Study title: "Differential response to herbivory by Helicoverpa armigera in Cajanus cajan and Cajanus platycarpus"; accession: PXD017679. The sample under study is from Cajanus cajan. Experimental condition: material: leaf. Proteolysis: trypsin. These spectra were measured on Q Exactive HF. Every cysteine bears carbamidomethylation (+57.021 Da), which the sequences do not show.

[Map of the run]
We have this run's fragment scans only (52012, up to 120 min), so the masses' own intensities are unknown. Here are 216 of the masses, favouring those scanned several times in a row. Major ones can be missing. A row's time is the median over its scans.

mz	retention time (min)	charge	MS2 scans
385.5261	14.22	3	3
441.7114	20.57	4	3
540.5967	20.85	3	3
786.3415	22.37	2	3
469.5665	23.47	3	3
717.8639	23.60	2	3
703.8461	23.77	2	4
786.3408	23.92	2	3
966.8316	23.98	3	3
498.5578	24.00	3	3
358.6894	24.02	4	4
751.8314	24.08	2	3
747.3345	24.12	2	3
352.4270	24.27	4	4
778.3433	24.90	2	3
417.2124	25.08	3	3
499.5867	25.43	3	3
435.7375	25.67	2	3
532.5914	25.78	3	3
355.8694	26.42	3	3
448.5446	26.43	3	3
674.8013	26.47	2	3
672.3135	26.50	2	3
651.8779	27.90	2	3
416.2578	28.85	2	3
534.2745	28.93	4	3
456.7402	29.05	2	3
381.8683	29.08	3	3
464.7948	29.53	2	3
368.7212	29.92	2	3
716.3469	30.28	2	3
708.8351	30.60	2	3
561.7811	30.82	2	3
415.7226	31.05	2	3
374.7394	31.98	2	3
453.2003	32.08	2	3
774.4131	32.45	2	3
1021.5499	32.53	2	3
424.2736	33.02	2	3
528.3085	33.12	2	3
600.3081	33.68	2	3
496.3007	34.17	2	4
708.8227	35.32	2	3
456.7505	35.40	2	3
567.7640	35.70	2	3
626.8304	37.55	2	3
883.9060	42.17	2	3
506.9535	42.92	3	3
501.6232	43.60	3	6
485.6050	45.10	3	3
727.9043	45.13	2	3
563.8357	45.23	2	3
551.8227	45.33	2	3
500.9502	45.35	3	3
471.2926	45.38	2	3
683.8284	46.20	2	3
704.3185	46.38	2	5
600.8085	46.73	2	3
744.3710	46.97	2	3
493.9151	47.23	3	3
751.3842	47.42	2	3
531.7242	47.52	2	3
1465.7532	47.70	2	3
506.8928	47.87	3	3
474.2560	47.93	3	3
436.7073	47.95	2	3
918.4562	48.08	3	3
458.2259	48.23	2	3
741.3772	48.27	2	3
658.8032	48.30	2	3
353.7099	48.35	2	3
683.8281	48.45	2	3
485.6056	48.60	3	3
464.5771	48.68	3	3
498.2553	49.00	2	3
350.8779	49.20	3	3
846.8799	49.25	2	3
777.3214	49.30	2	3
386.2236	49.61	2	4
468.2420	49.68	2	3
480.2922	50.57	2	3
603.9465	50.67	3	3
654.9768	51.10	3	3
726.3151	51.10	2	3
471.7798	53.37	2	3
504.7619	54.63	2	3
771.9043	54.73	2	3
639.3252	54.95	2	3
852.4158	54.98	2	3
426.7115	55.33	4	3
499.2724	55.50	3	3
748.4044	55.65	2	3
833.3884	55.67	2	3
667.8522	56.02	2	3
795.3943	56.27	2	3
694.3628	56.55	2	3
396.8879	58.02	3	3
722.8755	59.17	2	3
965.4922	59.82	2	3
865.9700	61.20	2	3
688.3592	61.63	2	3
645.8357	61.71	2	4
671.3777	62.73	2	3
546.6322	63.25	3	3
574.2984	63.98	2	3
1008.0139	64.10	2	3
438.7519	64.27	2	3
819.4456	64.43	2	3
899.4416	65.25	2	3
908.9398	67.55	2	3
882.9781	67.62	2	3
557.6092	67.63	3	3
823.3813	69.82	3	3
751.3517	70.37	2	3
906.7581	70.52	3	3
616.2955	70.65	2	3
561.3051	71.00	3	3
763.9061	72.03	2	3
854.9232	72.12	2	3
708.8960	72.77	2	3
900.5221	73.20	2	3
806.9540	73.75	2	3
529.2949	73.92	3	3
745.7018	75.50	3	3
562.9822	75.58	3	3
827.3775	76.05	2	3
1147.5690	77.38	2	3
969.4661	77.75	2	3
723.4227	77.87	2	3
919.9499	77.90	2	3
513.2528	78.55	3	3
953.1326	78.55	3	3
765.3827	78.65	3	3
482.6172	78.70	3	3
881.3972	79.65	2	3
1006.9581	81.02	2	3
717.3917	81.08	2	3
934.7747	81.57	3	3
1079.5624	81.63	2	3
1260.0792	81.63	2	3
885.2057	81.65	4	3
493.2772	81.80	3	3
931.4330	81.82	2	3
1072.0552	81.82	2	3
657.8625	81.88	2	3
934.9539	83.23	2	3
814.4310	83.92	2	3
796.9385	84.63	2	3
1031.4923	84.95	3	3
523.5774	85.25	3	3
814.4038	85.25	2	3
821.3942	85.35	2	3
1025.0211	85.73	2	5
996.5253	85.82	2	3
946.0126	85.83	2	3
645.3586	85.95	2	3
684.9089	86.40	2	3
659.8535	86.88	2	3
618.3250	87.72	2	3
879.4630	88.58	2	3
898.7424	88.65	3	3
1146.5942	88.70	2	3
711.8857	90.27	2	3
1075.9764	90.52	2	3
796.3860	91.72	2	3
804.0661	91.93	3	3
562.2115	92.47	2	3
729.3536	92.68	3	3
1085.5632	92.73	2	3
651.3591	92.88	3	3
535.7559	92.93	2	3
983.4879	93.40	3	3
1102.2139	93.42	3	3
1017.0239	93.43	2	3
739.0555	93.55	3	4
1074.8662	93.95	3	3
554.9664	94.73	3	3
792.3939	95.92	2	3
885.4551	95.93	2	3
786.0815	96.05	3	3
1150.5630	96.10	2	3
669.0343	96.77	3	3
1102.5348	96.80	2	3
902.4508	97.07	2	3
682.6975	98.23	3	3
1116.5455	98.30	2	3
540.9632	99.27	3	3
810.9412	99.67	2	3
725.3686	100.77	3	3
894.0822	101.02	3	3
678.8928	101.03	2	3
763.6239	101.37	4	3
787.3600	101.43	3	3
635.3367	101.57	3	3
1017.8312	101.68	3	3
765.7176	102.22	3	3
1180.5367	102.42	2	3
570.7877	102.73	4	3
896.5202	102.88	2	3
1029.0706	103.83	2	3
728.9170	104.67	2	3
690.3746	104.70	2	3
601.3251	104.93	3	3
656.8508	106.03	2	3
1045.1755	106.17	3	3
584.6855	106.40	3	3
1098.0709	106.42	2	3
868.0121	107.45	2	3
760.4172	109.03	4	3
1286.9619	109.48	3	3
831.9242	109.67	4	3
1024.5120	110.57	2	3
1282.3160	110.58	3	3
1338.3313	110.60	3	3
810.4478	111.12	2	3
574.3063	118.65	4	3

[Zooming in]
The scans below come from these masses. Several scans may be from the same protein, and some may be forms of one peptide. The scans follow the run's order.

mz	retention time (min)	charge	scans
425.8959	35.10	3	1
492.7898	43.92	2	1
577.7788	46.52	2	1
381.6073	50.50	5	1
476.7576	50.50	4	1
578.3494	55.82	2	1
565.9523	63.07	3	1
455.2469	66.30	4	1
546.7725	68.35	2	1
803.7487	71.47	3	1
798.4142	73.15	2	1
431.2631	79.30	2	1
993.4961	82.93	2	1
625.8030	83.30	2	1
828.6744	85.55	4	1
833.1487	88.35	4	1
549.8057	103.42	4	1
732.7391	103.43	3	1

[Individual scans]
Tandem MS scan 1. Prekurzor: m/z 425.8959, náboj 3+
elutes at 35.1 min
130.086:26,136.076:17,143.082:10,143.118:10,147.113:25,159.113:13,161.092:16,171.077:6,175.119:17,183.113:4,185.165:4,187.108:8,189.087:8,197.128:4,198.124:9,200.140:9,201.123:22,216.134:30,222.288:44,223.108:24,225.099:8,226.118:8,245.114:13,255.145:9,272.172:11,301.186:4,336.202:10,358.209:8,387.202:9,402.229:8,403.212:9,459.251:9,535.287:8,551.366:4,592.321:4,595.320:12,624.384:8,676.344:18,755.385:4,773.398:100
Ranking: no peptide assigned

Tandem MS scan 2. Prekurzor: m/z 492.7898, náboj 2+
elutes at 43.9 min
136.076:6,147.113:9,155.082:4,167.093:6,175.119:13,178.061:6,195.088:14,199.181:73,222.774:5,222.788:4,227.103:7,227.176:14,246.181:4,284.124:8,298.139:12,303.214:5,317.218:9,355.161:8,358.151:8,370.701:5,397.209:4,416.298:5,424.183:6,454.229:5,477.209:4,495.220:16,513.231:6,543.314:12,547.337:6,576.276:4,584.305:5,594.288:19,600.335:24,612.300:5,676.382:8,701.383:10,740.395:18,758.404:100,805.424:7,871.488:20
Ranking:
* LLGTGPEAVK [very high]
Fragment annotation:
  147.113 y1
  246.181 y2
  317.218 y3
  543.314 y5
  600.335 y6
  701.383 y7
  758.404 y8
  871.488 y9
  227.176 b2
  740.395 y8-H2O
  370.701 y8-H2O++
  199.181 a2
  155.082 internal-GP
  227.103 internal-PE
  284.124 internal-GPE
  298.139 internal-PEA
  355.161 internal-GPEA
  397.209 internal-PEAV

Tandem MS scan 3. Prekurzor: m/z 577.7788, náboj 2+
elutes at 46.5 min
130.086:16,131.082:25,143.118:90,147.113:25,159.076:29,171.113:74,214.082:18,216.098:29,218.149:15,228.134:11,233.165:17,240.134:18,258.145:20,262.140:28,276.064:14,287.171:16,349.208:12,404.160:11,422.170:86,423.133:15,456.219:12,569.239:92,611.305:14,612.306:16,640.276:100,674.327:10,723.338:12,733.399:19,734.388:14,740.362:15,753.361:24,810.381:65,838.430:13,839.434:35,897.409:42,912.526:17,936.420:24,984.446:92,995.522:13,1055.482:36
Ranking:
* VASSGLAFCDK [very high]
Fragment annotation:
  147.113 y1
  262.140 y2
  422.170 y3
  569.239 y4
  640.276 y5
  753.361 y6
  810.381 y7
  897.409 y8
  984.446 y9
  1055.482 y10
  171.113 b2
  258.145 b3
  130.086 y1-NH3
  404.160 y3-H2O
  240.134 b3-H2O
  143.118 a2
  276.064 internal-CD
  423.133 internal-FCD
Probable co-eluting peptide: SAGVVQFDTTK, charge 2, m/z 576.80; its peaks: b2 159.076, b3 216.098, y3 349.208, y5 611.305, y7 838.430

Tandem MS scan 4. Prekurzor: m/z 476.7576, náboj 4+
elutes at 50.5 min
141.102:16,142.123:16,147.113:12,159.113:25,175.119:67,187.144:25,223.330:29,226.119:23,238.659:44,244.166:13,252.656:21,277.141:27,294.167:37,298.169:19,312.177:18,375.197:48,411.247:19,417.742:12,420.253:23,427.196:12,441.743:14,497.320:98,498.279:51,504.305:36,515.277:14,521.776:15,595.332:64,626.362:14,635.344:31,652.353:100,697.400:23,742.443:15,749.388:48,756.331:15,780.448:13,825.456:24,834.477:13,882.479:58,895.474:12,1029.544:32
Ranking:
* HRPLMNLFDKGPSVHR [very high]
Fragment annotation:
  175.119 y1
  312.177 y2
  411.247 y3
  498.279 y4
  595.332 y5
  298.169 y5++
  652.353 y6
  780.448 y7
  895.474 y8
  521.776 y9++
  294.167 b2
  504.305 b4
  252.656 b4++
  635.344 b5
  749.388 b6
  375.197 b6++
  277.141 b2-NH3

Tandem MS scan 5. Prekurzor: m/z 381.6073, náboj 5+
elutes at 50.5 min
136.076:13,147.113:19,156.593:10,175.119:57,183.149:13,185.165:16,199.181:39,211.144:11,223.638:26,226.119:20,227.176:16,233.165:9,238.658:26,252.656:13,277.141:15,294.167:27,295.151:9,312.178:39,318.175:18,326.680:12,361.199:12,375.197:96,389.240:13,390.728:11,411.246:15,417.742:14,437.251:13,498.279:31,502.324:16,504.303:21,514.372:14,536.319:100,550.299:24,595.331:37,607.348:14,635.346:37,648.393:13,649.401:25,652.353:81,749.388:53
The same neutral mass as scan 4, at another charge and at about the same time. Recurring here: that scan's b6, b6++, y1, y2, y3, y4, y5 and y6.
Ranking:
* HRPLMNLFDKGPSVHR [very high]
Fragment annotation:
  175.119 y1
  312.178 y2
  156.593 y2++
  411.246 y3
  498.279 y4
  595.331 y5
  652.353 y6
  326.680 y6++
  390.728 y7++
  294.167 b2
  504.303 b4
  252.656 b4++
  635.346 b5
  318.175 b5++
  749.388 b6
  375.197 b6++
  295.151 y2-NH3
  277.141 b2-NH3
  607.348 a5
  183.149 internal-PL-CO
  211.144 internal-PL

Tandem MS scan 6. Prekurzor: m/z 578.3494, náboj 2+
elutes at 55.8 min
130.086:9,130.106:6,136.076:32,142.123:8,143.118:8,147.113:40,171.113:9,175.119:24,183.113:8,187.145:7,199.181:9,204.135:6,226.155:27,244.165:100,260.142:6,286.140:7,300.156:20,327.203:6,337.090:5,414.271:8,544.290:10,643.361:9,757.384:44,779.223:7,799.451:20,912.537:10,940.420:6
Ranking:
* KMNVAVVGIPK [very high]
Fragment annotation:
  147.113 y1
  244.165 y2
  414.271 y4
  260.142 b2
  544.290 b5
  643.361 b6
  799.451 b8
  912.537 b9
  130.086 y1-NH3
  226.155 y2-H2O
  143.118 internal-VA-CO
  171.113 internal-VA
  327.203 internal-AVVG

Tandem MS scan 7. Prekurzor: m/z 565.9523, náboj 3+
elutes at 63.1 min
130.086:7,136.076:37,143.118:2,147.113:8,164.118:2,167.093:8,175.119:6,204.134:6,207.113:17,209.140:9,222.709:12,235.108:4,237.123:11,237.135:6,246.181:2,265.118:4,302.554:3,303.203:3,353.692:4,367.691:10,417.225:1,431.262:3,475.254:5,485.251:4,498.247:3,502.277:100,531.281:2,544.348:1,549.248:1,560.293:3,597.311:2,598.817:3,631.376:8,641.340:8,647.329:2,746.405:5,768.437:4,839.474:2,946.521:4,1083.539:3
Ranking:
* AYTYLDEAHSIGAVGK as its M+1 isotope [very high]
Fragment annotation:
  147.113 y1
  204.134 y2
  303.203 y3
  431.262 y5
  544.348 y6
  631.376 y7
  768.437 y8
  839.474 y9
  1083.539 y11
  598.817 y12++
  235.108 b2
  130.086 y1-NH3
  207.113 a2
  136.076 imm Y

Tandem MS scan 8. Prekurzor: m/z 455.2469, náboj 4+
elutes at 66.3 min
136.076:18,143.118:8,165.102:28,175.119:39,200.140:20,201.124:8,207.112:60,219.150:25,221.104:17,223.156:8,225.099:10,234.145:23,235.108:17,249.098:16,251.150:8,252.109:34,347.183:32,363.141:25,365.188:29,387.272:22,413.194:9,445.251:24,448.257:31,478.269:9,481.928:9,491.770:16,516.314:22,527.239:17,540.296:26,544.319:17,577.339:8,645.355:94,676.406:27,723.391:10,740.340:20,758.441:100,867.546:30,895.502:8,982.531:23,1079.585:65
Ranking:
* VFQHNIPSHLEEVLR [very high]
Fragment annotation:
  175.119 y1
  387.272 y3
  516.314 y4
  645.355 y5
  758.441 y6
  895.502 y7
  448.257 y7++
  982.531 y8
  491.770 y8++
  1079.585 y9
  540.296 y9++
  481.928 y12+++
  219.150 a2
  223.156 internal-HL-CO
  225.099 internal-SH
  251.150 internal-HL
  252.109 internal-HN
  413.194 internal-FQH
  527.239 internal-FQHN

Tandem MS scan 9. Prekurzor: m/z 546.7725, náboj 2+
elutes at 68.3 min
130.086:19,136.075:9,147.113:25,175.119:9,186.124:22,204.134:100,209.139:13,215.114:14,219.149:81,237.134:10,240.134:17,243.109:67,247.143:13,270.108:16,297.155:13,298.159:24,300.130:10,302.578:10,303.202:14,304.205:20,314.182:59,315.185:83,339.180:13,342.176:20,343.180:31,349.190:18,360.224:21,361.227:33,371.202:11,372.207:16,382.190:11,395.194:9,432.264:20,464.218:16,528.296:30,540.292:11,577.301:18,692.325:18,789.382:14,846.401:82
Ranking:
* FVGPDLDAMK [very high]
Fragment annotation:
  147.113 y1
  349.190 y3
  464.218 y4
  577.301 y5
  692.325 y6
  789.382 y7
  395.194 y7++
  846.401 y8
  247.143 b2
  130.086 y1-NH3
  219.149 a2
  270.108 internal-GPD

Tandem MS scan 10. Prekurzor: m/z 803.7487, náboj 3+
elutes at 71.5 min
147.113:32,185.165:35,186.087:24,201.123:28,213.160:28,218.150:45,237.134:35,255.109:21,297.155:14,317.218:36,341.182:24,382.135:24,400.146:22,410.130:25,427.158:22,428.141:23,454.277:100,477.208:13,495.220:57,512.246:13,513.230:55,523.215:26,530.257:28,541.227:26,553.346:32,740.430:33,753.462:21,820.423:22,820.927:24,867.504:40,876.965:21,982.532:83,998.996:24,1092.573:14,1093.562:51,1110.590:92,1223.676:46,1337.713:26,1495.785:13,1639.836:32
Ranking:
* GDANSIVIGSGTNIQDNSLVHVAK [very high]
Fragment annotation:
  147.113 y1
  218.150 y2
  317.218 y3
  454.277 y4
  553.346 y5
  753.462 y7
  867.504 y8
  982.532 y9
  1110.590 y10
  1223.676 y11
  1337.713 y12
  1495.785 y14
  1639.836 y16
  820.423 y16++
  876.965 y17++
  201.123 y2-NH3
  1092.573 y10-H2O
  1093.562 y10-NH3
  427.158 b5-H2O
  428.141 b5-NH3
  541.227 b6-NH3
  185.165 internal-IV-CO
  186.087 internal-AN
  213.160 internal-IV
  237.134 internal-VH
  820.927 y16++ M+1

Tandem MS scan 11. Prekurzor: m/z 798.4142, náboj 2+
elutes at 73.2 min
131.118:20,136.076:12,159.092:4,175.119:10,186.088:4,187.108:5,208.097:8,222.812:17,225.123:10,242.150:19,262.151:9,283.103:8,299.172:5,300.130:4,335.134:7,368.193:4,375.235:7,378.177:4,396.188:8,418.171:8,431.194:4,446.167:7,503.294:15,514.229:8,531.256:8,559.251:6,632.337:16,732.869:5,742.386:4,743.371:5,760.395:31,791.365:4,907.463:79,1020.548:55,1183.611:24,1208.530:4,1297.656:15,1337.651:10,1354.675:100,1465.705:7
Ranking:
* LQGNYLFQEQLSR [very high]
Fragment annotation:
  175.119 y1
  262.151 y2
  375.235 y3
  503.294 y4
  632.337 y5
  760.395 y6
  907.463 y7
  1020.548 y8
  1183.611 y9
  1297.656 y10
  1354.675 y11
  242.150 b2
  299.172 b3
  742.386 y6-H2O
  743.371 y6-NH3
  1337.651 y11-NH3
  1465.705 y12-NH3
  732.869 y12-H2O++
  225.123 b2-NH3
  396.188 b4-NH3
  559.251 b5-NH3
  186.088 internal-QG
  300.130 internal-QGN
  335.134 internal-GNY
  136.076 imm Y

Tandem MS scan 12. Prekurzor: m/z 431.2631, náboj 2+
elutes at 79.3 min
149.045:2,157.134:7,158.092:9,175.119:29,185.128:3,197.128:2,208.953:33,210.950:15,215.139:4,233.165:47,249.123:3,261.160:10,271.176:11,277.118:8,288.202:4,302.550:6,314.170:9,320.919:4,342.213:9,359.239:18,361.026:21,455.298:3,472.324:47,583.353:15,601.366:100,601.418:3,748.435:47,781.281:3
Ranking:
* LFEIALR [very high]
Fragment annotation:
  175.119 y1
  288.202 y2
  359.239 y3
  472.324 y4
  601.366 y5
  748.435 y6
  261.160 b2
  158.092 y1-NH3
  271.176 y2-NH3
  342.213 y3-NH3
  455.298 y4-NH3
  583.353 y5-H2O
  233.165 a2
  157.134 internal-IA-CO
  185.128 internal-IA
  249.123 internal-FE-CO
  277.118 internal-FE
  314.170 internal-EIA

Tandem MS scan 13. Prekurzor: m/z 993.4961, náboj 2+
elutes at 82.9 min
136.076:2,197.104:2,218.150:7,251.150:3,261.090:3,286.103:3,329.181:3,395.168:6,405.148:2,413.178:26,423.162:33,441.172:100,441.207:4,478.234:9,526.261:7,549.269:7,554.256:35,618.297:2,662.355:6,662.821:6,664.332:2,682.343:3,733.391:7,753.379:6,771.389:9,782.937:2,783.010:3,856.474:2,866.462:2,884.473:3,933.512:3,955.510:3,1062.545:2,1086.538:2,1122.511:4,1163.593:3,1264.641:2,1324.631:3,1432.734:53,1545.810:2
Ranking:
* (ac)-SSSHLPATTESLALAMEAK [very high]
Fragment annotation:
  218.150 y2
  478.234 y4
  549.269 y5
  662.355 y6
  733.391 y7
  933.512 y9
  1062.545 y10
  1163.593 y11
  1264.641 y12
  1432.734 y14
  1545.810 y15
  441.172 b4
  554.256 b5
  1324.631 b13
  662.821 b13++
  329.181 y3-H2O
  286.103 b3-H2O
  423.162 b4-H2O
  1122.511 b11-H2O
  618.297 b12-H2O++
  413.178 a4
  526.261 a5
  251.150 internal-HL
  261.090 internal-ME

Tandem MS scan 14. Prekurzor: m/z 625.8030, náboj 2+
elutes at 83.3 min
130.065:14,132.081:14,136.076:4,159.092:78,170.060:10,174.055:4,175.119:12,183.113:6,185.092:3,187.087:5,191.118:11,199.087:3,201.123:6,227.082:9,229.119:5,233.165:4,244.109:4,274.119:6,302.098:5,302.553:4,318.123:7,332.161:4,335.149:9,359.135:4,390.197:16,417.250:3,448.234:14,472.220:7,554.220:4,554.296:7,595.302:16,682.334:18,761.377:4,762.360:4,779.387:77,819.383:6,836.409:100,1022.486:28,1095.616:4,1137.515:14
Ranking: unknown

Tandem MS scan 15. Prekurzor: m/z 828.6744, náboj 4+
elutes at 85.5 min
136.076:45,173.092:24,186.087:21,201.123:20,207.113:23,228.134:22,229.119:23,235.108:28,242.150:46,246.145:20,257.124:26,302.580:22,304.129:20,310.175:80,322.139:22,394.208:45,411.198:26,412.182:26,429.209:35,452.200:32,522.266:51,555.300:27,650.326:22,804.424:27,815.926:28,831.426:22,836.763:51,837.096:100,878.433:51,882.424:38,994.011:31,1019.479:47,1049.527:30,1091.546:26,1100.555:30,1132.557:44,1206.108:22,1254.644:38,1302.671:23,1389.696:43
Ranking:
* TAANAIYVPPAQQGAIDLQSGILHAEEKDYK [high]
Fragment annotation:
  310.175 y2
  882.424 y7
  1019.479 y8
  1132.557 y9
  1302.671 y11
  1389.696 y12
  815.926 y14++
  994.011 y18++
  1206.108 y22++
  1254.644 y23++
  836.763 y23+++
  173.092 b2
  429.209 b5
  804.424 b8
  1049.527 y19-NH3++
  411.198 b5-H2O
  412.182 b5-NH3
  186.087 internal-AN
  201.123 internal-ID-CO
  229.119 internal-ID
  242.150 internal-LQ
  257.124 internal-QQ
  394.208 internal-PPAQ
  522.266 internal-PPAQQ
  136.076 imm Y
  837.096 y23+++ M+1

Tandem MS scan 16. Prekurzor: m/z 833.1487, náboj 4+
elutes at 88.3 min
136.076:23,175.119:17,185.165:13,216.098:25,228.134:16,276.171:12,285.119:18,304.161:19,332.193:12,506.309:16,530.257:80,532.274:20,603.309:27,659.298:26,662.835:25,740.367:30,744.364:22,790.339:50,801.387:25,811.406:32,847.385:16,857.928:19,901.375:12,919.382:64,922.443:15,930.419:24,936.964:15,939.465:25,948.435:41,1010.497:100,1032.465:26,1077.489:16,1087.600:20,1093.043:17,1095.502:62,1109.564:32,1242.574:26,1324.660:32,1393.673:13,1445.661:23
Ranking:
* KLTEDEMTFFSQSALNYSNLAQAHAAENAK [very high]
Fragment annotation:
  332.193 y3
  532.274 y5
  603.309 y6
  740.367 y7
  811.406 y8
  939.465 y9
  1010.497 y10
  1324.660 y13
  662.835 y13++
  744.364 y14++
  801.387 y15++
  857.928 y16++
  936.964 y18++
  847.385 b7
  948.435 b8
  1095.502 b9
  1242.574 b10
  922.443 y9-NH3
  930.419 b8-H2O
  1077.489 b9-H2O
  216.098 internal-SQ
  228.134 internal-LN
  136.076 imm Y

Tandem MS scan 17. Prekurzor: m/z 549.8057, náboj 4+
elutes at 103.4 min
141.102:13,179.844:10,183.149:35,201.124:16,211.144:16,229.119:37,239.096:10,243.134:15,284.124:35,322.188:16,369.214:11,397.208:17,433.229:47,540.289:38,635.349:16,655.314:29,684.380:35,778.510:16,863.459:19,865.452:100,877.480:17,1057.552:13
Ranking:
* VEIAHIAELIELPIDHVER [high]
Fragment annotation:
  540.289 y4
  655.314 y5
  865.452 y7
  433.229 y7++
  229.119 b2
  863.459 b8
  201.124 a2
  183.149 internal-LP-CO
  211.144 internal-LP
  243.134 internal-EI
  322.188 internal-IAH

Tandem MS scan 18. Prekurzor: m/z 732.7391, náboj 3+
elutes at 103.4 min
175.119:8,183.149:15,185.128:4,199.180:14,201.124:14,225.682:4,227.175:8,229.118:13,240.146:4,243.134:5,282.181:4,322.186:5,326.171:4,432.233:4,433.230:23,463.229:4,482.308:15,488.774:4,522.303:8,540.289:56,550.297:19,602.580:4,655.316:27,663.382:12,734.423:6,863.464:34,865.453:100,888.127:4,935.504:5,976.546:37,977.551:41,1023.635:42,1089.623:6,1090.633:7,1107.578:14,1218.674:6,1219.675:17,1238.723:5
Same neutral mass as scan 17, at another charge and at about the same time. Shared peaks include scan 17's b2, b8, y4, y5, y7 and y7++.
Ranking:
* VEIAHIAELIELPIDHVER [very high]
Fragment annotation:
  175.119 y1
  540.289 y4
  655.316 y5
  865.453 y7
  433.230 y7++
  1107.578 y9
  229.118 b2
  550.297 b5
  663.382 b6
  734.423 b7
  863.464 b8
  432.233 b8++
  976.546 b9
  488.774 b9++
  1089.623 b10
  1218.674 b11
  201.124 a2
  522.303 a5
  185.128 internal-IA
  199.180 internal-LI-CO
  227.175 internal-LI
  243.134 internal-EI
  322.186 internal-IAH
  326.171 internal-PID
  463.229 internal-PIDH
  977.551 b9 M+1
  1090.633 b10 M+1

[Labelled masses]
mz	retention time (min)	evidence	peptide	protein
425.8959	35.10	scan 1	unlabelled	-
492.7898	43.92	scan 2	LLGTGPEAVK	Uncharacterized protein (A0A151UFY0)
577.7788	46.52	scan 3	VASSGLAFCDK	Uncharacterized protein (A0A151UFY0)
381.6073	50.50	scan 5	HRPLMNLFDKGPSVHR	Uncharacterized protein DDB-G0288155 (A0A151TIB2)
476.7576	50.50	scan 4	HRPLMNLFDKGPSVHR	Uncharacterized protein DDB-G0288155 (A0A151TIB2)
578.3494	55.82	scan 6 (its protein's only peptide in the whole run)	KMNVAVVGIPK	PFK (rests on one peptide)
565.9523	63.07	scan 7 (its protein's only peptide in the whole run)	AYTYLDEAHSIGAVGK as its M+1 isotope	Serine palmitoyltransferase 2 (A0A151T543) (rests on one peptide)
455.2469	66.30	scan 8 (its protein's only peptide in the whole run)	VFQHNIPSHLEEVLR	Serine palmitoyltransferase 2 (A0A151T543) (rests on one peptide)
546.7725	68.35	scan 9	FVGPDLDAMK	26S proteasome non-ATPase regulatory subunit 11 (A0A151TT09)
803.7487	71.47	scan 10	GDANSIVIGSGTNIQDNSLVHVAK	Uncharacterized protein DDB-G0288155 (A0A151TIB2)
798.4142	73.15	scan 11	LQGNYLFQEQLSR	Uncharacterized protein DDB-G0288155 (A0A151TIB2)
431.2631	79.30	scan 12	LFEIALR	26S proteasome non-ATPase regulatory subunit 11 (A0A151TT09)
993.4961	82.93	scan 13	(ac)-SSSHLPATTESLALAMEAK	26S proteasome non-ATPase regulatory subunit 11 (A0A151TT09)
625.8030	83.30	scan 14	unlabelled	-
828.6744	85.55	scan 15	TAANAIYVPPAQQGAIDLQSGILHAEEKDYK	26S proteasome non-ATPase regulatory subunit 11 (A0A151TT09)
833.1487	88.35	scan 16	KLTEDEMTFFSQSALNYSNLAQAHAAENAK	Uncharacterized protein DDB-G0288155 (A0A151TIB2)
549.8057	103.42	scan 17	VEIAHIAELIELPIDHVER	26S proteasome non-ATPase regulatory subunit 11 (A0A151TT09)
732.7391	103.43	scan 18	VEIAHIAELIELPIDHVER	26S proteasome non-ATPase regulatory subunit 11 (A0A151TT09)

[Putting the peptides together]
- Scans 2 and 3: 2 peptides of Uncharacterized protein (KK1_049912, A0A151UFY0). These scans cover residues 92-112 of its 143 residues.
- Scans 4, 5, 10, 11 and 16: 4 peptides of Uncharacterized protein DDB-G0288155 (KK1_013104, A0A151TIB2). These scans cover residues 29-57, 87-110 and 191-220 of its 269 residues.
- Scans 7 and 8: 2 peptides of Serine palmitoyltransferase 2 (KK1_016669, A0A151T543). These scans cover residues 211-225 and 271-286 of its 489 residues.
- Scans 9, 12, 13, 15, 17 and 18: 5 peptides of 26S proteasome non-ATPase regulatory subunit 11 (KK1_009372, A0A151TT09). These scans cover residues 2-20, 195-225, 278-287, 300-306 and 344-362 of its 422 residues.